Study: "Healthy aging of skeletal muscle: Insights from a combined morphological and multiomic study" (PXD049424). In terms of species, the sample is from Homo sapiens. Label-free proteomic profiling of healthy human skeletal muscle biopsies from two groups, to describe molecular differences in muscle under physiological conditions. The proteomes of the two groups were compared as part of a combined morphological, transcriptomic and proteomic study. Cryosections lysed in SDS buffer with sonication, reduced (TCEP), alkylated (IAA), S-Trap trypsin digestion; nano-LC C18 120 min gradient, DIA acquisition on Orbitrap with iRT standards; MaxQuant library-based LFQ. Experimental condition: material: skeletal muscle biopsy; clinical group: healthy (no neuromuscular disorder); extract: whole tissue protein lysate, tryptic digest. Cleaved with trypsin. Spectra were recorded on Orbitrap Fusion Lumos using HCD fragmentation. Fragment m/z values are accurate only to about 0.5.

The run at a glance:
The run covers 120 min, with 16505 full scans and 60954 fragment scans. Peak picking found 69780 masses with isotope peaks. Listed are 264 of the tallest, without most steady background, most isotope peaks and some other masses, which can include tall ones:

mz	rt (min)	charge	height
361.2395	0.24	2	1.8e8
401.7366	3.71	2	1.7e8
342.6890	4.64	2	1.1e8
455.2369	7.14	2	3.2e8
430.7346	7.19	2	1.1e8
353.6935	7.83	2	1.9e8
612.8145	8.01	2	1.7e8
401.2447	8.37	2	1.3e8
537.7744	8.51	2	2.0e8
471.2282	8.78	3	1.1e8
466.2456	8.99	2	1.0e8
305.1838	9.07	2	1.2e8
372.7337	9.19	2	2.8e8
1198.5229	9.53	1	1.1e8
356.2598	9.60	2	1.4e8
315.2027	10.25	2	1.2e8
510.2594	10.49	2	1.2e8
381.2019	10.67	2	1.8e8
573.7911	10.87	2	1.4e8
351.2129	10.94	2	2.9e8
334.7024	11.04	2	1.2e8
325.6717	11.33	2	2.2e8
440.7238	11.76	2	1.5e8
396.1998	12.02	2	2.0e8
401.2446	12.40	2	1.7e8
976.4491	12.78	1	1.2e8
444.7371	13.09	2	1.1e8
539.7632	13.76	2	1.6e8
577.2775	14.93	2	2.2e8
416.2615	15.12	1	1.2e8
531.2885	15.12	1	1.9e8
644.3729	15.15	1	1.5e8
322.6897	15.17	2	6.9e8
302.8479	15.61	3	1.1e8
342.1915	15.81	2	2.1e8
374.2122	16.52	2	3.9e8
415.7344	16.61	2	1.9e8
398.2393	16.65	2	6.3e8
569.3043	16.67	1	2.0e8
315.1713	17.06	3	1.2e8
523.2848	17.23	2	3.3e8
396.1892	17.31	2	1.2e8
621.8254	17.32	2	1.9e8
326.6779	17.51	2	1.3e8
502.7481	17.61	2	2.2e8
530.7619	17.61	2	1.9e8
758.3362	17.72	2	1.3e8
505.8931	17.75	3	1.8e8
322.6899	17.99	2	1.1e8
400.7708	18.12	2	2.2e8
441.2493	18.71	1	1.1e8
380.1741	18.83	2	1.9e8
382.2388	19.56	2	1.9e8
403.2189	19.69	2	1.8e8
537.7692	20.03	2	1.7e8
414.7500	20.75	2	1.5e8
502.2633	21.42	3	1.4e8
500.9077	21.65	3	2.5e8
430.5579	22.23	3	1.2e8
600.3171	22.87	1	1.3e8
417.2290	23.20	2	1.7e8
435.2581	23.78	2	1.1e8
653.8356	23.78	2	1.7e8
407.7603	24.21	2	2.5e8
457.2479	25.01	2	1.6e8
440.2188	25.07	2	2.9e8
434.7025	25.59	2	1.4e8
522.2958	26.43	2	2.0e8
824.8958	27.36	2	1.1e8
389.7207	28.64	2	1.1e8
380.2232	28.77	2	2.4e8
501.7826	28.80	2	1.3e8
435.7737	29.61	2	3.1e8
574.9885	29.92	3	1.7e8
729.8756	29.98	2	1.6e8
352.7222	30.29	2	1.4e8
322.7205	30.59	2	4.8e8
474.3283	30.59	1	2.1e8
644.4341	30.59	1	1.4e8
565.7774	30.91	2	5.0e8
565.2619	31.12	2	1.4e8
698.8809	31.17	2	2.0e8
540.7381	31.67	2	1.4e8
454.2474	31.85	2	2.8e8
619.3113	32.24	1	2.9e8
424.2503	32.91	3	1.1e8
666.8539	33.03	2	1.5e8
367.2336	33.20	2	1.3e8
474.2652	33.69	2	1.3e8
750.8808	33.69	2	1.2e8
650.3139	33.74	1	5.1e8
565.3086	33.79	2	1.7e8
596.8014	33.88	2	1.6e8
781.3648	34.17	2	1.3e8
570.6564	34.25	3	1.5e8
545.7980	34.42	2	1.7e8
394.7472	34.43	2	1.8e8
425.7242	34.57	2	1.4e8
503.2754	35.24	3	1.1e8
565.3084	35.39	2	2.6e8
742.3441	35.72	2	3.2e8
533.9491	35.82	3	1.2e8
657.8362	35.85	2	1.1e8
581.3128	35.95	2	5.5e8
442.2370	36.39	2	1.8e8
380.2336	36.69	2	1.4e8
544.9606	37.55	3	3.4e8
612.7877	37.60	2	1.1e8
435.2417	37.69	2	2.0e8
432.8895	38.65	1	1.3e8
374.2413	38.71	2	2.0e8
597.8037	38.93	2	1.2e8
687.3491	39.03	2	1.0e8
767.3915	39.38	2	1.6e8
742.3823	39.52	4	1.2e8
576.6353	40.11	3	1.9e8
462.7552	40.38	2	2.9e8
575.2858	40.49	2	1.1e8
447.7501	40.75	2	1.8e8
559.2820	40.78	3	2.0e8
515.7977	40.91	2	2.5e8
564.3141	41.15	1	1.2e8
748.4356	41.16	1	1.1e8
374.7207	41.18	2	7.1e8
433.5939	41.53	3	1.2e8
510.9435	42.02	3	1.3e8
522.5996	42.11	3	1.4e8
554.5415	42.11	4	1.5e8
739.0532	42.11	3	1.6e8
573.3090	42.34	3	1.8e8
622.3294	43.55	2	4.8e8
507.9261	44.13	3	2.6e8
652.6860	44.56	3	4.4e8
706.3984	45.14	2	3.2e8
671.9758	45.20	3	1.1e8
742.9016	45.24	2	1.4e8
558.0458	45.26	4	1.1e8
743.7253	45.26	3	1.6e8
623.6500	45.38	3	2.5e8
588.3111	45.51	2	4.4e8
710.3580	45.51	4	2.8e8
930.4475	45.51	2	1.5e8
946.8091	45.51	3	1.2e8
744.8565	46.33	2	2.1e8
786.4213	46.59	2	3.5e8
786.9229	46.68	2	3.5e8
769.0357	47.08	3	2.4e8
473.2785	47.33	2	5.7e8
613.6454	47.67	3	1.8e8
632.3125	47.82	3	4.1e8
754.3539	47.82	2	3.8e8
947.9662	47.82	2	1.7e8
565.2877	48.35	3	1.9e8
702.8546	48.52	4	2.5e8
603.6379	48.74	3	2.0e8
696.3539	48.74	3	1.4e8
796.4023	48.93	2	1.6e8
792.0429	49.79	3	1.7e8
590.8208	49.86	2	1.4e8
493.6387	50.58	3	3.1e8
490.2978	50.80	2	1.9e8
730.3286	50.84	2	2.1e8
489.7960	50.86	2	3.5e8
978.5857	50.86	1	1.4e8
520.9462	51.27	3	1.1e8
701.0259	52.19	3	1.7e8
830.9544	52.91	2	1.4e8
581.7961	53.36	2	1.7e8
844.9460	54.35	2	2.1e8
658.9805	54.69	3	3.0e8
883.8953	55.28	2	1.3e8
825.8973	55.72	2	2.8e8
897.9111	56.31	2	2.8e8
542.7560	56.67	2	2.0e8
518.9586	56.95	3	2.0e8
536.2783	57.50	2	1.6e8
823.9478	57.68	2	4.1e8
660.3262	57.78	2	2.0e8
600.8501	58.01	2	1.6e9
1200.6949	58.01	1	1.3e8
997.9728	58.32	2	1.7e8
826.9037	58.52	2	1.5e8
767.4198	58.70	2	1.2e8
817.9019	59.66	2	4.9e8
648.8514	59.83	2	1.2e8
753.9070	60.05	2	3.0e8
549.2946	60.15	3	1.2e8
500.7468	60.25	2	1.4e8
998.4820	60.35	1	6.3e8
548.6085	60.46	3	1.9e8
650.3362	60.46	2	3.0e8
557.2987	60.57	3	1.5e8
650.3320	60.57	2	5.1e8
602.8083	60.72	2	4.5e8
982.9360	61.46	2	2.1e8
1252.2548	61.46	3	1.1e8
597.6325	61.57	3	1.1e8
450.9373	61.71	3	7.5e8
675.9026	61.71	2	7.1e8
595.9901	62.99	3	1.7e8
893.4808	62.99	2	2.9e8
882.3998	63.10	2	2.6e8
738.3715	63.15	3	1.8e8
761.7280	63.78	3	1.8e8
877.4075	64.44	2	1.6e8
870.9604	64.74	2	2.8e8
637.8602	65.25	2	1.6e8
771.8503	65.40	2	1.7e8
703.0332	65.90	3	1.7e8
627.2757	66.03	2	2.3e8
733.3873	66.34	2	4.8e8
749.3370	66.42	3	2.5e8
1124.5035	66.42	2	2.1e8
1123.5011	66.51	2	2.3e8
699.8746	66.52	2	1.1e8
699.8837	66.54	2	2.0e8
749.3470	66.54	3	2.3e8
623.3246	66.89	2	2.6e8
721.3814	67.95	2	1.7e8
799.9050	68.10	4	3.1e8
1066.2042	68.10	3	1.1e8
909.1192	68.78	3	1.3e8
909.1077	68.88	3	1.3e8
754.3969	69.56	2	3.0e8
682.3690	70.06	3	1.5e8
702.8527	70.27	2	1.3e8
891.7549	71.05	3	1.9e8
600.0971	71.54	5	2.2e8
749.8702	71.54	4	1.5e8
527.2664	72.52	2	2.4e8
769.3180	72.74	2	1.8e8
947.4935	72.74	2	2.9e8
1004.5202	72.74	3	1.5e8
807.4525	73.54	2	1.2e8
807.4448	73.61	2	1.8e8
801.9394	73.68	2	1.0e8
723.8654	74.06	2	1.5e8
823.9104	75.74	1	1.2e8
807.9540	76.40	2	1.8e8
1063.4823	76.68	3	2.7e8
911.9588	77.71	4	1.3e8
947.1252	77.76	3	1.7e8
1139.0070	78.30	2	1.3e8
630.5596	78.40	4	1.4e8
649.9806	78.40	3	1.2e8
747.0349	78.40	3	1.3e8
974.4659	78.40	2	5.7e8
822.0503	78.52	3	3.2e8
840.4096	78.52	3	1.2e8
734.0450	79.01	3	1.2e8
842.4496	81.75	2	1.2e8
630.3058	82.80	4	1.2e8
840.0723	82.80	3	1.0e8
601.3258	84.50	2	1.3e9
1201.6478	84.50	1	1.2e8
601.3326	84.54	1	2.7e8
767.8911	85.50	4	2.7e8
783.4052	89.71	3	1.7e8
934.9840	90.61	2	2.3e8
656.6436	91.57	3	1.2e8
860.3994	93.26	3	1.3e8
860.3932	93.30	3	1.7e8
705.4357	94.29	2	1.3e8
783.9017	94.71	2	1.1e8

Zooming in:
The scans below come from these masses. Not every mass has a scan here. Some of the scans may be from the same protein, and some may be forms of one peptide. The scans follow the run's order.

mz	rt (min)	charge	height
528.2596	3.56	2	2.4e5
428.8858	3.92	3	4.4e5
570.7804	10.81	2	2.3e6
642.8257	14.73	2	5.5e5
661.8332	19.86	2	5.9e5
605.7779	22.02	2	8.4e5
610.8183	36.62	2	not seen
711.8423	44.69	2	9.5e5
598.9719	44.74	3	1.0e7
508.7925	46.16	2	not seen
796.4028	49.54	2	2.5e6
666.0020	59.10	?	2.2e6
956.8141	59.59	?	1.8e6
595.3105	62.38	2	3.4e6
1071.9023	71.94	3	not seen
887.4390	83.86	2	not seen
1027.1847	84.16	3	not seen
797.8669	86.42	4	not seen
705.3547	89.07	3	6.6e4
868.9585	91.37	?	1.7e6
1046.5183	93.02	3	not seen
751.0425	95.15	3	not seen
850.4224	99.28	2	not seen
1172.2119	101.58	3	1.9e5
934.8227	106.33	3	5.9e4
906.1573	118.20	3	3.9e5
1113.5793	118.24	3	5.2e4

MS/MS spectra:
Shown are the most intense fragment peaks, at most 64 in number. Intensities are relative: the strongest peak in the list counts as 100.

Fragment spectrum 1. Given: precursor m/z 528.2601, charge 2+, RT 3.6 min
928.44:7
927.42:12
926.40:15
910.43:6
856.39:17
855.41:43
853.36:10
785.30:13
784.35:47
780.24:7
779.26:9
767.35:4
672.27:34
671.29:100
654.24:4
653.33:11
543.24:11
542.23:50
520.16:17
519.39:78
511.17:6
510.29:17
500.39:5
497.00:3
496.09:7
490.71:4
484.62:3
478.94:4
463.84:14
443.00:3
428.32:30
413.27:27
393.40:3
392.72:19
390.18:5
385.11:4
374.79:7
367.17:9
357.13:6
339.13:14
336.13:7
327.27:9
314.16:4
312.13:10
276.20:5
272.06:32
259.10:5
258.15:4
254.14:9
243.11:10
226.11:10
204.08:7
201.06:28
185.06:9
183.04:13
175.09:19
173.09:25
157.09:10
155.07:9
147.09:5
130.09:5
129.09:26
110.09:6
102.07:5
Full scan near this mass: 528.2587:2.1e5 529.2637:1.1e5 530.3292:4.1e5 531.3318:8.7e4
Labelled peaks:
175.09	y(1) +R
312.13	y(2) +H
413.27	y(3) +T
542.23	y(4) +E
671.29	y(5) +E
336.13	y(5)^2+
784.35	y(6) +L
392.72	y(6)^2+
855.41	y(7) +A
428.32	y(7)^2+
926.40	y(8) +A
463.84	y(8)^2+
201.06	b(2) +EA
272.06	b(3) +A
385.11	b(4) +L
157.09	y(1)-H2O
653.33	y(5)-H2O
327.27	y(5)-H2O^2+
767.35	y(6)-NH3
183.04	b(2)-H2O
254.14	b(3)-H2O
367.17	b(4)-H2O
102.07	a(1)
173.09	a(2)
853.36	a(8)
519.39	prec-H2O^2+
110.09	Imm-H
543.24	y(4) M+1
672.27	y(5) M+1
785.30	y(6) M+1
856.39	y(7) M+1
Peptide: EAALEETHR (confident, 98%)
Protein: Dystrophin (DMD, P11532)

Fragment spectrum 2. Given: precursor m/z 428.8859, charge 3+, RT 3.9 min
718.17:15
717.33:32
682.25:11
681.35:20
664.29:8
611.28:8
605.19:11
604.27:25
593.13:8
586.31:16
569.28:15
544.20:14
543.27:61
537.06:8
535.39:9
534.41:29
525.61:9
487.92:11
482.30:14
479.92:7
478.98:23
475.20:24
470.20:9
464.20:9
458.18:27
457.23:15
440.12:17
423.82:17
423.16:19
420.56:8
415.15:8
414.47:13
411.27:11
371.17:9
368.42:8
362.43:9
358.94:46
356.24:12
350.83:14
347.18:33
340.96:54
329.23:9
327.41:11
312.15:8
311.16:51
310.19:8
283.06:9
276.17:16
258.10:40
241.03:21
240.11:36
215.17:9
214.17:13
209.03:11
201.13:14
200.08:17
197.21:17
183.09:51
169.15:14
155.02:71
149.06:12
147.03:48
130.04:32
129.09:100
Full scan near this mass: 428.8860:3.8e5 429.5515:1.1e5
Labelled peaks:
147.03	y(1) +K
276.17	y(2) +E
347.18	y(3) +A
475.20	y(4) +Q
604.27	y(5) +E
717.33	y(6) +L
358.94	y(6)^2+
478.98	y(8)^2+ +E[Dehydrated]K
543.27	y(9)^2+ +Q
440.12	b(4)
681.35	b(6) +KL
340.96	b(6)^2+
129.09	y(1)-H2O
457.23	y(4)-H2O
458.18	y(4)-NH3
664.29	b(6)-NH3
605.19	y(5) M+1
682.25	b(6) M+1
718.17	y(6) M+1
Peptide: EAQE[Dehydrated]KLEQAEK (fairly confident, 85%) / other (doubtful, 15%)
Protein: Tropomyosin beta chain (TPM2, P07951)

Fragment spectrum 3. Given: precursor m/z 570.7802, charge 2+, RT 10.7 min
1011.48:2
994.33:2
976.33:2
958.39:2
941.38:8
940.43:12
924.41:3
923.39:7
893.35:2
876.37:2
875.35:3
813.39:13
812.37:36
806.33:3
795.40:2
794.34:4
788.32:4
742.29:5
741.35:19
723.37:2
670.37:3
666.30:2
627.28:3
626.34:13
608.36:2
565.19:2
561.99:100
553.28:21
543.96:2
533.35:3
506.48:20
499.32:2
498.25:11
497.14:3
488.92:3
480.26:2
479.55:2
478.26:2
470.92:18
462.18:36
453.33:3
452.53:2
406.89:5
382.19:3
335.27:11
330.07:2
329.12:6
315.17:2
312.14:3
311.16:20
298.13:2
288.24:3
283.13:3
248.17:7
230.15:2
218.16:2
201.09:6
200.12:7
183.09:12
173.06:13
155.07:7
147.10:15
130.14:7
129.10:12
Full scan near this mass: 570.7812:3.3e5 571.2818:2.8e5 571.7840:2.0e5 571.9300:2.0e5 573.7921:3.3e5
Labelled peaks:
147.10	y(1) +K
248.17	y(2) +T
335.27	y(3) +S
498.25	y(4) +Y
626.34	y(5) +K
741.35	y(6) +D
812.37	y(7) +A
406.89	y(7)^2+
940.43	y(8) +Q
470.92	y(8)^2+
506.48	y(9)^2+ +A
201.09	b(2) +EA
329.12	b(3) +Q
806.33	b(7)
893.35	b(8) +S
129.10	y(1)-H2O
230.15	y(2)-H2O
480.26	y(4)-H2O
608.36	y(5)-H2O
723.37	y(6)-H2O
794.34	y(7)-H2O
923.39	y(8)-NH3
462.18	y(8)-H2O^2+
183.09	b(2)-H2O
311.16	b(3)-H2O
382.19	b(4)-H2O
497.14	b(5)-H2O
788.32	b(7)-H2O
875.35	b(8)-H2O
173.06	a(2)
561.99	prec-H2O^2+
499.32	y(4) M+1
627.28	y(5) M+1
742.29	y(6) M+1
813.39	y(7) M+1
924.41	y(8)-NH3 M+1
941.38	y(8) M+1
Peptide: EAQADKYSTK (confident, 99%)
Protein: Tropomyosin beta chain (TPM2, P07951)

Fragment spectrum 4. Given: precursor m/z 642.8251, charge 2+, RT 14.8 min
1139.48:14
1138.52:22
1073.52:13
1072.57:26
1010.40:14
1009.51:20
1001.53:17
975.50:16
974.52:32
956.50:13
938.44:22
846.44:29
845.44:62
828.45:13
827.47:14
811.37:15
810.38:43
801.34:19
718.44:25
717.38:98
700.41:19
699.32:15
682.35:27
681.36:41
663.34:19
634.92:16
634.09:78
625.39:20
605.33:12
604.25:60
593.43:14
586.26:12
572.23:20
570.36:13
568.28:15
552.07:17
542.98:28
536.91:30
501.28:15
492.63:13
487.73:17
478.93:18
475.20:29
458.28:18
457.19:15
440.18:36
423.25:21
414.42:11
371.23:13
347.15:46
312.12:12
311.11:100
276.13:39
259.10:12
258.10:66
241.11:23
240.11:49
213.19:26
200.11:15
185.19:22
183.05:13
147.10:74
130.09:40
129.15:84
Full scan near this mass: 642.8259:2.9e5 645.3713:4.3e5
Labelled peaks: no assignments
Peptide: unassigned

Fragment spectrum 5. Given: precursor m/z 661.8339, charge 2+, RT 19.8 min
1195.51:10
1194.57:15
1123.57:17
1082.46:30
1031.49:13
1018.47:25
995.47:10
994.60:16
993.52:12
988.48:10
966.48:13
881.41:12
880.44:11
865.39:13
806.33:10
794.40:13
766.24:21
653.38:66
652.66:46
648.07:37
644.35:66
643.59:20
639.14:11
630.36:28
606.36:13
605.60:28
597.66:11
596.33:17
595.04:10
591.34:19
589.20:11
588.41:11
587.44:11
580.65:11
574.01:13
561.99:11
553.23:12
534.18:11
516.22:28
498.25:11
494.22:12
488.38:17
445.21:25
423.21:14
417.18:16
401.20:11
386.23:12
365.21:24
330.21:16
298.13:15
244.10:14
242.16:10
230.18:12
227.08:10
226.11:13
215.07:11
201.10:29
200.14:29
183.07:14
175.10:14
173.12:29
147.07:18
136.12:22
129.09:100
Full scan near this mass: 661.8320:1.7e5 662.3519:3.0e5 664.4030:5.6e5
Labelled peaks: no assignments
Peptide: no peptide assigned

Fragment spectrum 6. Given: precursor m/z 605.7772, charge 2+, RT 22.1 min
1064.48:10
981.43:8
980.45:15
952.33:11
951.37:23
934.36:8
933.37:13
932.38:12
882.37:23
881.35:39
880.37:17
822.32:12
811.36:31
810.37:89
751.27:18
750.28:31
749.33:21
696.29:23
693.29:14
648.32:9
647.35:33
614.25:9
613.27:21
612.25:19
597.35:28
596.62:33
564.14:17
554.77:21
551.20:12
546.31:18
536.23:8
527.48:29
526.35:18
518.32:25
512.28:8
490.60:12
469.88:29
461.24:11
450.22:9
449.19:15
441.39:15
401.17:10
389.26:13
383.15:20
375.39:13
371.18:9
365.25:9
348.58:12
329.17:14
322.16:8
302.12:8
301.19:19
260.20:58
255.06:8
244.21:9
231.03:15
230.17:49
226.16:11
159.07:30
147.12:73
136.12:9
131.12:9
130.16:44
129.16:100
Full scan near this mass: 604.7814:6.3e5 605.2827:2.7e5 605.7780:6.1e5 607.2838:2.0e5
Labelled peaks: no assignments
Peptide: unassigned

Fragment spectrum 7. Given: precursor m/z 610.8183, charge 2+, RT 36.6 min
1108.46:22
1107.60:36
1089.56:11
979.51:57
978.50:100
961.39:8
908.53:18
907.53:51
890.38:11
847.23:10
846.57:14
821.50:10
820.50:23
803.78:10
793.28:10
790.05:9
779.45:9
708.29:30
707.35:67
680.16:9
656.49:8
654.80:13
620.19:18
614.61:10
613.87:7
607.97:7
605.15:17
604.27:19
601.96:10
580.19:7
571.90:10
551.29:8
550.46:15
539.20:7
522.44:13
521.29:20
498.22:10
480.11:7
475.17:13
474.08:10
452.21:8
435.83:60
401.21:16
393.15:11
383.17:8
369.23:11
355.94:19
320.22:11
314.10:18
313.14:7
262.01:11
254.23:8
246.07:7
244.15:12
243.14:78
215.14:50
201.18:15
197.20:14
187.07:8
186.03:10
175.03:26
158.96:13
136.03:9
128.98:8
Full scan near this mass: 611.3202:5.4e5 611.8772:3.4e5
Labelled peaks:
175.03	y(1) +R
262.01	y(2) +S
393.15	y(3) +M
521.29	y(4) +Q
620.19	y(5) +V
707.35	y(6) +S
820.50	y(7) +L
907.53	y(8) +S
978.50	y(9) +A
1107.60	y(10) +E
243.14	b(2) +IE
314.10	b(3) +A
401.21	b(4) +S
1089.56	y(10)-H2O
383.17	b(4)-H2O
215.14	a(2)
601.96	prec-H2O^2+
708.29	y(6) M+1
821.50	y(7) M+1
908.53	y(8) M+1
979.51	y(9) M+1
1108.46	y(10) M+1
Peptide: IEASLSVQMSR (confident, 99%)
Protein: Protein-cysteine N-palmitoyltransferase HHAT-like protein (HHATL, Q9HCP6)

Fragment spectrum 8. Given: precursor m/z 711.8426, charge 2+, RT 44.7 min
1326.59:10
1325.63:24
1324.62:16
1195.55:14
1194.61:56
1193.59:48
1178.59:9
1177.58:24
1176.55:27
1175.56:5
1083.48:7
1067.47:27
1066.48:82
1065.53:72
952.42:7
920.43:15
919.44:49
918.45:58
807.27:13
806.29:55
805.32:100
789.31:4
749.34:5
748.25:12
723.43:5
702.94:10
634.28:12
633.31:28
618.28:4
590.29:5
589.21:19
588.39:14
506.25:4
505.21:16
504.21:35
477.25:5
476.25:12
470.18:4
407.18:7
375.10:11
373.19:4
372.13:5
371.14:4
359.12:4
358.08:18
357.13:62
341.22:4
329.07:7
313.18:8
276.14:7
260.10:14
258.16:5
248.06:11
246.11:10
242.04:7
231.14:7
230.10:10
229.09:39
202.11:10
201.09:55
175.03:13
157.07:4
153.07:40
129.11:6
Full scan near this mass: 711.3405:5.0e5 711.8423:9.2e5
Labelled peaks:
246.11	y(2) +VK
375.10	y(3) +E
588.39	y(5) +VN
789.31	y(7) +SN
918.45	y(8) +E
1065.53	y(9) +F
1194.61	y(10) +E
229.09	b(2) +ID
505.21	b(4) +EF
634.28	b(5) +E
129.11	y(1)-H2O
1176.55	y(10)-H2O
341.22	b(3)-NH3
201.09	a(2)
702.94	prec-H2O^2+
506.25	b(4) M+1
1195.55	y(10) M+1
Peptide: IDEFESNVNEVK (fairly confident, 95%)
Protein: Voltage-dependent L-type calcium channel subunit alpha-1S (CACNA1S, Q13698)

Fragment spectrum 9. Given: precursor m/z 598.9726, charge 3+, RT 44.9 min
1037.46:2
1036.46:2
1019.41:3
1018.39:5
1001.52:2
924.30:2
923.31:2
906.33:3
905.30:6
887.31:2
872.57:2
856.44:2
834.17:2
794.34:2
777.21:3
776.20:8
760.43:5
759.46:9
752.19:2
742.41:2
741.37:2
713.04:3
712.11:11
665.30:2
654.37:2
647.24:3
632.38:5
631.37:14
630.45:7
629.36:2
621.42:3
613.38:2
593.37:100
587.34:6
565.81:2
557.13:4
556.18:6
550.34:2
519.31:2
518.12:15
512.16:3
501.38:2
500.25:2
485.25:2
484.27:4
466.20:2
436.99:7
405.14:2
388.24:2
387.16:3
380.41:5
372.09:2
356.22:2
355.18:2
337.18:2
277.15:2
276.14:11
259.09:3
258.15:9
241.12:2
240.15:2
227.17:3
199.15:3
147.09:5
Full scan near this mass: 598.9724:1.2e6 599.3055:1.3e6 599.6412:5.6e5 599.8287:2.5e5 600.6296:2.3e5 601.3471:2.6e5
Labelled peaks:
147.09	y(1) +K
276.14	y(2) +E
405.14	y(3) +E
631.37	y(5) +LL
759.46	y(6) +K
872.57	y(7) +I
436.99	y(7)^2+
1001.52	y(8) +E
565.81	y(9)^2+ +E
712.11	y(11)^2+ +YE
665.30	b(5)
794.34	b(6) +E
923.31	b(7) +E
1036.46	b(8) +I
258.15	y(2)-H2O
387.16	y(3)-H2O
742.41	y(6)-NH3
647.24	b(5)-H2O
905.30	b(7)-H2O
1018.39	b(8)-H2O
593.37	prec-H2O^3+
632.38	y(5) M+1
Peptide: EDKYEEEIKLLEEK (confident, 99%)
Protein: Tropomyosin beta chain (TPM2, P07951)

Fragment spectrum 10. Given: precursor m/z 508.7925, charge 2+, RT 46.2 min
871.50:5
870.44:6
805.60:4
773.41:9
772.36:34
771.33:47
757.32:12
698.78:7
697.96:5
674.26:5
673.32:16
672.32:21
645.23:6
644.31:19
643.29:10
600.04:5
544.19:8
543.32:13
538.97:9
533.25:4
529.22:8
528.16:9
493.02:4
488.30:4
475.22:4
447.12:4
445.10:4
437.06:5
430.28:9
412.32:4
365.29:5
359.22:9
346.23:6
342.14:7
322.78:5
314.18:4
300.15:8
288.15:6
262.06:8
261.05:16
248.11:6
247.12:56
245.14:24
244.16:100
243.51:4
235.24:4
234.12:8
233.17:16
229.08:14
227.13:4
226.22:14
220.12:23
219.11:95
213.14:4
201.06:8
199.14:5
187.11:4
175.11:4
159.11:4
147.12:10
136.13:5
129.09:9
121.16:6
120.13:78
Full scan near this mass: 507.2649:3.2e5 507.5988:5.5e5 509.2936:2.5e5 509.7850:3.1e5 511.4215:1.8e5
Labelled peaks:
147.12	y(1) +K
430.28	y(4) +SVP
870.44	b(8)
129.09	y(1)-H2O
226.22	y(2)-H2O or b(2)-H2O
244.16	y(2) or b(2)
120.13	Imm-F
Peptide: DKVPFSVPK (tentative, 60%) / other (tentative, 40%)
Protein: Interferon-induced 35 kDa protein (IFI35, P80217), if the peptide is right

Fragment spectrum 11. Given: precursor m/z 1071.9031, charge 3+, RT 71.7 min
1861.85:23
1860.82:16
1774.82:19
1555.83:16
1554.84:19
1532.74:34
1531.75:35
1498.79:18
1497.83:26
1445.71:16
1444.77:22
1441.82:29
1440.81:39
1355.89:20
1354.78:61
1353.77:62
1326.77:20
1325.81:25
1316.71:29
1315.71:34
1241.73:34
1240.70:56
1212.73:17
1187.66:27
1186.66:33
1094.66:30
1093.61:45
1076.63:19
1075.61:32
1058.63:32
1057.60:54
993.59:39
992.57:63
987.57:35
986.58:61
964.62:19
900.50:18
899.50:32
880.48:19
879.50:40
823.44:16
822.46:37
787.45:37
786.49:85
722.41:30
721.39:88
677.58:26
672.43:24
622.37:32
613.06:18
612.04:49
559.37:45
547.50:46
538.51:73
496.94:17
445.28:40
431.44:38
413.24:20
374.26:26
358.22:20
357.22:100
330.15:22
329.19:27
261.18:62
Labelled peaks:
261.18	y(2) +NK
374.26	y(3) +I
445.28	y(4) +A
559.37	y(5) +N
672.43	y(6) +L
786.49	y(7) +N
899.50	y(8) +I
986.58	y(9) +S
1057.60	y(10) +A
1186.66	y(11) +E
1315.71	y(12) +E
1444.77	y(13) +E
1531.75	y(14) +S
1860.82	y(18)
357.22	b(3) +RTV
622.37	b(6) +PPA
721.39	b(7) +V
822.46	b(8) +T
879.50	b(9) +G
992.57	b(10) +I
496.94	b(10)^2+
1093.61	b(11) +T
547.50	b(11)^2+
1240.70	b(12) +F
1353.77	b(13) +L
677.58	b(13)^2+
1440.81	b(14) +S
1497.83	b(15) +G
1554.84	b(16) +G
1075.61	b(11)-H2O
329.19	a(3)
964.62	a(10)
1212.73	a(12)
1325.81	a(13)
358.22	b(3) M+1
722.41	b(7) M+1
787.45	y(7) M+1
823.44	b(8) M+1
880.48	b(9) M+1
900.50	y(8) M+1
993.59	b(10) M+1
1058.63	y(10) M+1
1094.66	b(11) M+1
1187.66	y(11) M+1
1241.73	b(12) M+1
1316.71	y(12) M+1
1354.78	b(13) M+1
1441.82	b(14) M+1
1445.71	y(13) M+1
1498.79	b(15) M+1
1532.74	y(14) M+1
1555.83	b(16) M+1
Peptide: RTVPPAVTGITFLSGGQSEEEASINLNAINK (fairly confident, 90%)
Protein: Fructose-bisphosphate aldolase A (ALDOA, P04075)

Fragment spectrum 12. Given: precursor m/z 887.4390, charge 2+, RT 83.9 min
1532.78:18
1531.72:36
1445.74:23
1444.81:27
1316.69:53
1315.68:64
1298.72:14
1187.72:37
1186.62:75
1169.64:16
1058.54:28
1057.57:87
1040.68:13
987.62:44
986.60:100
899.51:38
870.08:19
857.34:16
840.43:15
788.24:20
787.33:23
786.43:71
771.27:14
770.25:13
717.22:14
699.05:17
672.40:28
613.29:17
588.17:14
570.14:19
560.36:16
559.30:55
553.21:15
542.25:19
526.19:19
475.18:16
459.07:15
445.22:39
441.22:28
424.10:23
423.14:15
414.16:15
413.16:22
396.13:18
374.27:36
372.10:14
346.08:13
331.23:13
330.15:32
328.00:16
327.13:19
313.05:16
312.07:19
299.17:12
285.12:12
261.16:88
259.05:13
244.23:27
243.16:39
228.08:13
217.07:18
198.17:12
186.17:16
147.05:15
Relative to scan 11, this peptide measures about 1439.82 Da lighter. Shared peaks include that scan's y(7), y(8), y(9), y(10), y(11), y(12), y(13) and y(14).
Labelled peaks:
147.05	y(1) +K
261.16	y(2) +N
374.27	y(3) +I
445.22	y(4) +A
559.30	y(5) +N
672.40	y(6) +L
786.43	y(7) +N
899.51	y(8) +I
986.60	y(9) +S
1057.57	y(10) +A
1186.62	y(11) +E
1315.68	y(12) +E
1444.81	y(13) +E
1531.72	y(14) +S
330.15	b(4)
459.07	b(5) +E
588.17	b(6) +E
717.22	b(7) +E
542.25	y(5)-NH3
1169.64	y(11)-NH3
1298.72	y(12)-NH3
312.07	b(4)-H2O
441.22	b(5)-H2O
570.14	b(6)-H2O
770.25	b(8)-H2O
771.27	b(8)-NH3
857.34	b(9)-H2O
243.16	b(3) or y(2)-H2O
560.36	y(5) M+1
787.33	y(7) M+1
987.62	y(9) M+1
1058.54	y(10) M+1
1187.72	y(11) M+1
1316.69	y(12) M+1
1445.74	y(13) M+1
1532.78	y(14) M+1
Peptide: GGQSEEEASINLNAINK (confident, 99%)
Protein: Fructose-bisphosphate aldolase A (ALDOA, P04075)

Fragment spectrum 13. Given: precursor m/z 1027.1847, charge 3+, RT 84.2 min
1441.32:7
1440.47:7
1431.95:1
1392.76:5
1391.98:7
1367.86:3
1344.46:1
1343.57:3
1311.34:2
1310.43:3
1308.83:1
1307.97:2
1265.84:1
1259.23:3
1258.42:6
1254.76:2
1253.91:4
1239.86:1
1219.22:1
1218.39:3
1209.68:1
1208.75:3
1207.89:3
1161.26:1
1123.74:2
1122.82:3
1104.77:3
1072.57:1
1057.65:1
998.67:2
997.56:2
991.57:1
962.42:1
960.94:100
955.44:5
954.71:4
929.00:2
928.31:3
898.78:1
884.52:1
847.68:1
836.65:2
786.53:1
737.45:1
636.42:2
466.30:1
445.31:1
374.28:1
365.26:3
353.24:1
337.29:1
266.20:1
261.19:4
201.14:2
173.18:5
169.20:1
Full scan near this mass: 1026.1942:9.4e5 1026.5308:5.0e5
Labelled peaks:
261.19	y(2) +NK
1122.82	y(21)^2+
1207.89	y(23)^2+ +GI
1258.42	y(24)^2+ +T
1307.97	y(25)^2+ +V
1343.57	y(26)^2+ +A
1391.98	y(27)^2+ +P
1440.47	y(28)^2+ +P
836.65	b(9)
173.18	a(2)
Peptide: TVPPAVTGITFLSGGQSEEEASINLNAINK plus a sodium ion in place of a proton (+21.982 Da), site not determined (fairly confident, 90%)
Protein: Fructose-bisphosphate aldolase A (ALDOA, P04075)

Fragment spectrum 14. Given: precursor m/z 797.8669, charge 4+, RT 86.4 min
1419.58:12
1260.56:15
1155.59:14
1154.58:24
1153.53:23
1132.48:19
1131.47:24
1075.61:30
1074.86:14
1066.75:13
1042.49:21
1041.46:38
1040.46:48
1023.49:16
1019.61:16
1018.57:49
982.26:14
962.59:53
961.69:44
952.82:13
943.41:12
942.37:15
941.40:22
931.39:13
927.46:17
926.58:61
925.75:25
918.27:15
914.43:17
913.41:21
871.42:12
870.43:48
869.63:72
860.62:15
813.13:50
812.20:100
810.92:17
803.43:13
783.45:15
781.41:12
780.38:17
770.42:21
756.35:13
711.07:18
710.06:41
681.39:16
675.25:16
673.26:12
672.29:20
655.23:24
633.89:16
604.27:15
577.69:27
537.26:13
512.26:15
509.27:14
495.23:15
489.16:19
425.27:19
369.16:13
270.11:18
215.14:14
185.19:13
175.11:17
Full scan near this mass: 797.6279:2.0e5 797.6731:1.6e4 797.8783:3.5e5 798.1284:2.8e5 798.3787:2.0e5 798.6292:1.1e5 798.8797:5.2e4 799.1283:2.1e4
Labelled peaks: no assignments
Peptide: unknown

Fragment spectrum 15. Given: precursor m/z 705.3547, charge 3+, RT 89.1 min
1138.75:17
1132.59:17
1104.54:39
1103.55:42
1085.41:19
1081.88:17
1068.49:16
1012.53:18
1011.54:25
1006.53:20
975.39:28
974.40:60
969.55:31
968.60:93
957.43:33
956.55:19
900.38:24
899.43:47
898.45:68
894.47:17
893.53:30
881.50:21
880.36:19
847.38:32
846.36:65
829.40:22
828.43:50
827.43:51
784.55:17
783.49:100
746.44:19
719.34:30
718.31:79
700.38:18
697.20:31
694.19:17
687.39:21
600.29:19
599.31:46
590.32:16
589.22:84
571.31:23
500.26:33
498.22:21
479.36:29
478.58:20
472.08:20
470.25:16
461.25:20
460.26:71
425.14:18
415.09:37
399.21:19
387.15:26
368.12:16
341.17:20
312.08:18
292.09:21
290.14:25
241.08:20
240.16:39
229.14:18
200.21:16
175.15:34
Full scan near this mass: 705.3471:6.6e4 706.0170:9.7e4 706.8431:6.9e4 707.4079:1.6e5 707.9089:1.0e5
Labelled peaks:
175.15	y(1) +R
290.14	y(2) +N[Deamidated]
460.26	y(4) +GI
589.22	y(5) +E
718.31	y(6) +E
846.36	y(7) +Q
974.40	y(8) +Q
1103.55	y(9) +E
387.15	b(4)
500.26	b(5) +I
599.31	b(6) +V
827.43	b(8) +LD
898.45	b(9) +A
1011.54	b(10) +L
312.08	b(3)-H2O
461.25	y(4) M+1
590.32	y(5) M+1
600.29	b(6) M+1
719.34	y(6) M+1
847.38	y(7) M+1
899.43	b(9) M+1
975.39	y(8) M+1
1012.53	b(10) M+1
Peptide: TPMGIVLDALEQQEEGIN[Deamidated]R (fairly confident, 90%)
Protein: PRA1 family protein 3 (ARL6IP5, O75915)

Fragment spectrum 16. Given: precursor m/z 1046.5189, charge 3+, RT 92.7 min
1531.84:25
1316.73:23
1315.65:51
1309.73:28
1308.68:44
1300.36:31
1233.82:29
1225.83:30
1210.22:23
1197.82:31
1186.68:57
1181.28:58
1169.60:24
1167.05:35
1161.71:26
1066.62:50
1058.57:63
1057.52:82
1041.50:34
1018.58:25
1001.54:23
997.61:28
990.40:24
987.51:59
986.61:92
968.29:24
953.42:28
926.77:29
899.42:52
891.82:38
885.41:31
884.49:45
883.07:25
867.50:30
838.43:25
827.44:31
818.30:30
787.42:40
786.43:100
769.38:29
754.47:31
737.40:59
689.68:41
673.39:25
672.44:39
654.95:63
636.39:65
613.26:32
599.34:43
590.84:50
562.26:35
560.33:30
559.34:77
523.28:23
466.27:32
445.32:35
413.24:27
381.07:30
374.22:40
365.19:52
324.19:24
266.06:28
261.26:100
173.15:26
Labelled peaks:
261.26	y(2) +NK
374.22	y(3) +I
445.32	y(4) +A
559.34	y(5) +N
672.44	y(6) +L
786.43	y(7) +N
899.42	y(8) +I
986.61	y(9) +S
1057.52	y(10) +A
1186.68	y(11) +E
1315.65	y(12) +E
1531.84	y(14) +SE
466.27	b(5)
1197.82	b(12)
1233.82	b(24)^2+
769.38	y(7)-NH3
1169.60	y(11)-NH3
1018.58	y(19)-H2O^2+
1066.62	b(11)-H2O
838.43	b(17)-H2O^2+
173.15	a(2)
560.33	y(5) M+1
787.42	y(7) M+1
987.51	y(9) M+1
1058.57	y(10) M+1
1316.73	y(12) M+1
Peptide: TVPPAVTGITFLS[Phospho]GGQSEEEASINLNAINK (doubtful, 35%) / TVPPAVT[Phospho]GITFLSGGQSEEEASINLNAINK (doubtful, 25%) / TVPPAVTGIT[Phospho]FLSGGQSEEEASINLNAINK (doubtful, 10%) / TVPPAVTGITFLSGGQS[Phospho]EEEASINLNAINK (doubtful, 10%) / other (doubtful, 20%)
These differ only in where the modification sits.
Protein: Fructose-bisphosphate aldolase A (ALDOA, P04075), if the peptide is right

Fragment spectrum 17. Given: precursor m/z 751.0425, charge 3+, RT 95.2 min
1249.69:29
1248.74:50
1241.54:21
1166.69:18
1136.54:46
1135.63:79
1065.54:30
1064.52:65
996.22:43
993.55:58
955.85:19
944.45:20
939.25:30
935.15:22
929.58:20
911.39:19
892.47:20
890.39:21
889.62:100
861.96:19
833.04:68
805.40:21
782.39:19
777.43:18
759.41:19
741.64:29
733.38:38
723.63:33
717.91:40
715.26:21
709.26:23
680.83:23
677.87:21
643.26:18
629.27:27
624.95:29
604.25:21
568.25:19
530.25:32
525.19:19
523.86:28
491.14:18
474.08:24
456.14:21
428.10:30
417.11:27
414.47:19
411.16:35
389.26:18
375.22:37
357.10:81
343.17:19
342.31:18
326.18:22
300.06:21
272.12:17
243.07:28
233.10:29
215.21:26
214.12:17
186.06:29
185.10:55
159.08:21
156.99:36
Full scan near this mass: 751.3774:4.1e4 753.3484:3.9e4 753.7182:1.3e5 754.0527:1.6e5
Labelled peaks:
777.43	y(6)
389.26	y(6)^2+
892.47	y(7) +D
993.55	y(8) +T
1064.52	y(9) +A
1135.63	y(10) +A
568.25	y(10)^2+
1248.74	y(11) +L
624.95	y(11)^2+
417.11	y(11)^3+
717.91	y(12)^2+ +W
782.39	y(13)^2+ +E
833.04	y(14)^2+ +T
889.62	y(15)^2+ +L
939.25	y(16)^2+ +V
996.22	y(17)^2+ +N
375.22	b(3) +EMN
680.83	b(12)^2+
759.41	y(6)-H2O
523.86	y(9)-H2O^2+
243.07	b(2)-H2O
456.14	b(4)-H2O
233.10	a(2)
159.08	Imm-W
1065.54	y(9) M+1
1136.54	y(10) M+1
1249.69	y(11) M+1
Peptide: EMNVLTEWLAATDMELTKR (confident, 99%)
Protein: Dystrophin (DMD, P11532)

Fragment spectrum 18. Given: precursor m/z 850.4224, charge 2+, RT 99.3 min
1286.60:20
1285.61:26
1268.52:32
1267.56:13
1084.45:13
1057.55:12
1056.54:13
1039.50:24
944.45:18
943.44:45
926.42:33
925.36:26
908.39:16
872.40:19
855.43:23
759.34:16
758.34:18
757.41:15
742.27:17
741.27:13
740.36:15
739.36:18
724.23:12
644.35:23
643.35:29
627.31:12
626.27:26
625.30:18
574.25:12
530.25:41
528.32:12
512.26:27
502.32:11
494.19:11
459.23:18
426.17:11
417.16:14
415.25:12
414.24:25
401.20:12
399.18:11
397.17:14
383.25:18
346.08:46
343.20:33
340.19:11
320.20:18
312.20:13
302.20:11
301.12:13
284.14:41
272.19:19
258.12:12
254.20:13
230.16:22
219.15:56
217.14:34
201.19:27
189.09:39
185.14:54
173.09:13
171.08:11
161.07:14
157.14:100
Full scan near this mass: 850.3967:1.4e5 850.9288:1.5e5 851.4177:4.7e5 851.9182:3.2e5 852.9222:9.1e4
Labelled peaks:
219.15	y(2) +SL
302.20	y(3) +T[Dehydrated]
415.25	y(4) +I
644.35	y(6) +ND
757.41	y(7) +L
1057.55	y(10) +DNA
185.14	b(2) +AI
272.19	b(3) +S
401.20	b(4) +E
643.35	b(6) +EL
758.34	b(7) +D
872.40	b(8) +N
943.44	b(9) +A
1056.54	b(10) +L
1285.61	b(12) +ND
284.14	y(3)-H2O
254.20	b(3)-H2O
383.25	b(4)-H2O
625.30	b(6)-H2O
855.43	b(8)-NH3
926.42	b(9)-NH3
1267.56	b(12)-H2O
157.14	a(2)
502.32	a(5)
512.26	b(5)-H2O or y(5)-H2O
530.25	b(5) or y(5)
1039.50	b(10)-NH3 or y(10)-H2O
944.45	b(9) M+1
1286.60	b(12) M+1
Peptide: AISEELDNALNDIT[Dehydrated]SL (doubtful, 35%) / AISEELDNALND[Dehydrated]ITSL (doubtful, 30%) / other (doubtful, 35%)
These differ only in where the modification sits.
Protein: Tropomyosin beta chain (TPM2, P07951), if the peptide is right

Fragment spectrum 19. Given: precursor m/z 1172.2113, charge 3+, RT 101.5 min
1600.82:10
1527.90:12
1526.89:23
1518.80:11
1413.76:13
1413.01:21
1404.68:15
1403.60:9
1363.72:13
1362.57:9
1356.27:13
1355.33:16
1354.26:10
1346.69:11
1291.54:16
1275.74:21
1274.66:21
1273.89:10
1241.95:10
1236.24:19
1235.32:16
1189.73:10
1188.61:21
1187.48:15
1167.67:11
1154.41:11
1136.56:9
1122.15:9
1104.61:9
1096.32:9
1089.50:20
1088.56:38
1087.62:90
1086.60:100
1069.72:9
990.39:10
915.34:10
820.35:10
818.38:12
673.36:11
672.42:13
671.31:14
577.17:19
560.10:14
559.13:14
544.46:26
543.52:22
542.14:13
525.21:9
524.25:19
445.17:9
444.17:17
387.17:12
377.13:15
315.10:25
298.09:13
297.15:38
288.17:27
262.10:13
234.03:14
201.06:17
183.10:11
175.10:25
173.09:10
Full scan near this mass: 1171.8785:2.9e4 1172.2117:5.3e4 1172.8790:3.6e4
Labelled peaks:
175.10	y(1) +R
288.17	y(2) +L
387.17	y(3) +V
524.25	y(4) +H
671.31	y(5) +F
818.38	y(6) +F
1086.60	y(9) +PGN
1187.48	y(10) +T
1274.66	y(11) +S
1154.41	y(20)^2+
1413.01	y(24)^2+
1600.82	y(27)^2+ +FDI
201.06	b(2) +EA
315.10	b(3) +N
577.17	b(5) +FD
1069.72	b(18)^2+
183.10	b(2)-H2O
297.15	b(3)-H2O
444.17	b(4)-H2O
559.13	b(5)-H2O
915.34	b(8)-NH3
173.09	a(2)
1275.74	y(11) M+1
Peptide: EANFDINQLYDCNWVVVNCSTPGNFFHVLR (confident, 99%)
Protein: 2-oxoglutarate dehydrogenase complex component E1 (OGDH, Q02218)

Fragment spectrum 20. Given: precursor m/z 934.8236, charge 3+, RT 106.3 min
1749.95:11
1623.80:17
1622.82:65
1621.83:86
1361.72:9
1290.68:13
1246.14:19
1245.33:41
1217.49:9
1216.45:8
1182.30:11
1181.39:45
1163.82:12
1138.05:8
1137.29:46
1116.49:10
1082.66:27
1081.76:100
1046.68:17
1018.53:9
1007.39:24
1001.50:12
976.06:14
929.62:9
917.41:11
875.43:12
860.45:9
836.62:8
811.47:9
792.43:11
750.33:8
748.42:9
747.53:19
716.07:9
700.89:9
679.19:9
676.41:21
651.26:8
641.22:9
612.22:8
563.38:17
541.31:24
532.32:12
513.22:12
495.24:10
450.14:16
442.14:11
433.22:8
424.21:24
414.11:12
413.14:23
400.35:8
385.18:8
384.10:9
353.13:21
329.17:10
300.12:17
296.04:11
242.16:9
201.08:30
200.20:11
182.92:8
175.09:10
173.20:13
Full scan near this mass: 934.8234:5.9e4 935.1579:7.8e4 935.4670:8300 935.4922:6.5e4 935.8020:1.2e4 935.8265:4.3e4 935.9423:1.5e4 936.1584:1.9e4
Labelled peaks:
175.09	y(1) +R
450.14	y(3) +FQ
563.38	y(4) +L
676.41	y(5) +L
747.53	y(6) +A
1046.68	y(8) +IW
1290.68	y(10) +ED
1361.72	y(11) +A
1621.83	y(13) +PY
1749.95	y(14) +K
875.43	y(14)^2+
1081.76	y(18)^2+
1181.39	y(20)^2+ +AQ
1216.45	y(21)^2+ +A
1245.33	y(22)^2+ +G
201.08	b(2) +EA
442.14	b(5) +LGA
513.22	b(6) +A
641.22	b(7) +Q
433.22	y(3)-NH3
182.92	b(2)-H2O
296.04	b(3)-H2O
353.13	b(4)-H2O
424.21	b(5)-H2O
495.24	b(6)-H2O
173.20	a(2)
811.47	y(13)^2+ or y(21)^3+
748.42	y(6) M+1
1622.82	y(13) M+1
Peptide: EALGAAQPDSLKPYAEDIWALLFQR (confident, 99%)
Protein: Cullin-associated NEDD8-dissociated protein 2 (CAND2, O75155)

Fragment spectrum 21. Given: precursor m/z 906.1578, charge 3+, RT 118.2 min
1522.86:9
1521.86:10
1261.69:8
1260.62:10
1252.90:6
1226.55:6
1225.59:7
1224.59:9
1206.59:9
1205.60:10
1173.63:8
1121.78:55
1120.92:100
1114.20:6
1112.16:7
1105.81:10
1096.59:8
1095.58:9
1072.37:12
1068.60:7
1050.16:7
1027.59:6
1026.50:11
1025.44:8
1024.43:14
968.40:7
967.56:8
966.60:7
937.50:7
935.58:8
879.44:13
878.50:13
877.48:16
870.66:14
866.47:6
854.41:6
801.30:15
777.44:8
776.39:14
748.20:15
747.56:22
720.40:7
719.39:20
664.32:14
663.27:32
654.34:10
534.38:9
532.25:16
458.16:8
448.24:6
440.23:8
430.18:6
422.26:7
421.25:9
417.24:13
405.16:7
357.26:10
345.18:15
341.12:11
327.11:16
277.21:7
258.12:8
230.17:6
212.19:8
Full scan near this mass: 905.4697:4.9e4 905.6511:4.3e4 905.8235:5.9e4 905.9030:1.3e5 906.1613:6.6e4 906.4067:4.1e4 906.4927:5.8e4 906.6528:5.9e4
Labelled peaks:
719.39	y(6)
866.47	y(7) +F
937.50	y(8) +A
1068.60	y(9) +M
1205.60	y(10) +H
532.25	y(13)^3+ +QFL
854.41	y(14)^2+ +L
1072.37	y(18)^2+
1120.92	y(19)^2+ +P
345.18	b(4)-H2O
458.16	b(5)-H2O
448.24	a(5)
720.40	y(6) M+1
1206.59	y(10) M+1
Peptide: TSSSIPPIILLQFLHMAFPQFAEK isolated at M+1 (leaning, 65%) / TSSSIPPIILLQ[Deamidated]FLHMAFPQFAEK (doubtful, 25%) / other (doubtful, 10%)
A deamidated peptide is hard to tell from a heavier isotope of the unmodified one.
Protein: Ubiquitin carboxyl-terminal hydrolase 14 (USP14, P54578)

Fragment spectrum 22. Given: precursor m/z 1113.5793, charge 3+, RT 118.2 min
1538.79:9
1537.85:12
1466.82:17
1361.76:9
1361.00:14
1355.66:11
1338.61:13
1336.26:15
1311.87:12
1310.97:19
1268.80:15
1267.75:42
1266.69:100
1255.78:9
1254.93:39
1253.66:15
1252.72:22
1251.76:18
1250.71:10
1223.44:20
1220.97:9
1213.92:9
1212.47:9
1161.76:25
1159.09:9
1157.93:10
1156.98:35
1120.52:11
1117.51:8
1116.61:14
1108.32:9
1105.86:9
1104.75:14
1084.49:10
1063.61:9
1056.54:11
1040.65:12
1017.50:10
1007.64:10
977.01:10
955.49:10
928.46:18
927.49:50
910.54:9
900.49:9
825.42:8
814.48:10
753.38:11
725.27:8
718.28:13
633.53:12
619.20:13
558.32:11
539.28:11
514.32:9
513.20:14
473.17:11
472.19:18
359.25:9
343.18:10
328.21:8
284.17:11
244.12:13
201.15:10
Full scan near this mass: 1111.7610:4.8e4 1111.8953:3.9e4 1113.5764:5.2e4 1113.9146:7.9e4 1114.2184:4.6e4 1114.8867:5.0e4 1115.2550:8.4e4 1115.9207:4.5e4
Labelled peaks:
927.49	y(8)
1056.54	y(9) +E
1266.69	y(11) +PL
1466.82	y(13) +SI
1537.85	y(14) +A
1040.65	y(19)^2+
1161.76	y(21)^2+ +LE
1361.00	y(24)^2+ +VLW
343.18	b(3) +DLN
472.19	b(4) +E
619.20	b(5) +F
718.28	b(6) +V
1017.50	b(8) +LW
1338.61	b(24)-H2O^2+
201.15	a(2)
1254.93	y(22)^2+ or b(22)^2+
928.46	y(8) M+1
1267.75	y(11) M+1
1538.79	y(14) M+1
Peptide: DLNEFVLWLEEADNIASIPLEPGKEQQLK (fairly confident, 90%)
Protein: Dystrophin (DMD, P11532)

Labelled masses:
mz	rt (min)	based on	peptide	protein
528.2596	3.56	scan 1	EAALEETHR	DMD
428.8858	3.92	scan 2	EAQE[Dehydrated]KLEQAEK	TPM2
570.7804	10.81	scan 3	EAQADKYSTK	TPM2
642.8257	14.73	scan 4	no label	-
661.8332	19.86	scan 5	no label	-
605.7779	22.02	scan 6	no label	-
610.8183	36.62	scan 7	IEASLSVQMSR	HHATL
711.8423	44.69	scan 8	IDEFESNVNEVK	CACNA1S
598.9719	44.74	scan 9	EDKYEEEIKLLEEK	TPM2
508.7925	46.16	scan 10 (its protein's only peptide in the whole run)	DKVPFSVPK (uncertain)	IFI35, if the peptide is right (rests on one peptide)
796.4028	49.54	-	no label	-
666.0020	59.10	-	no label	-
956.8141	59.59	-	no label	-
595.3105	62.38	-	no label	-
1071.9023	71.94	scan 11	RTVPPAVTGITFLSGGQSEEEASINLNAINK	ALDOA
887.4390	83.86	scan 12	GGQSEEEASINLNAINK	ALDOA
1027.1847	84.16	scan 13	TVPPAVTGITFLSGGQSEEEASINLNAINK + a sodium ion in place of a proton (+21.982 Da) (site open)	ALDOA
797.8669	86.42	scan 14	no label	-
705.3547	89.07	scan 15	TPMGIVLDALEQQEEGIN[Deamidated]R	ARL6IP5
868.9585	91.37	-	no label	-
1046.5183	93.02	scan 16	TVPPAVTGITFLS[Phospho]GGQSEEEASINLNAINK (only a guess)	ALDOA, if the peptide is right
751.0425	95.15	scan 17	EMNVLTEWLAATDMELTKR	DMD
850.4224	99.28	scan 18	AISEELDNALNDIT[Dehydrated]SL (only a guess)	TPM2, if the peptide is right
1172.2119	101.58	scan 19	EANFDINQLYDCNWVVVNCSTPGNFFHVLR	OGDH
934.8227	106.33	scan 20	EALGAAQPDSLKPYAEDIWALLFQR	CAND2
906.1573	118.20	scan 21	TSSSIPPIILLQFLHMAFPQFAEK isolated at M+1 (uncertain)	USP14
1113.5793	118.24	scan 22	DLNEFVLWLEEADNIASIPLEPGKEQQLK	DMD

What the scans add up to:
- Scans 1, 17 and 22: 3 peptides of Dystrophin (DMD, P11532). These scans cover residues 1579-1597, 2219-2247 and 2681-2689 of its 3685 residues.
- Scans 2, 3 and 9: 3 peptides of Tropomyosin beta chain (TPM2, P07951). These scans cover residues 66-76 and 208-231 of its 284 residues. Scan 18 may belong here too.
- Scans 11, 12 and 13: 3 peptides of Fructose-bisphosphate aldolase A (ALDOA, P04075). These scans cover residues 259-289 of its 364 residues. Scan 16 may belong here too.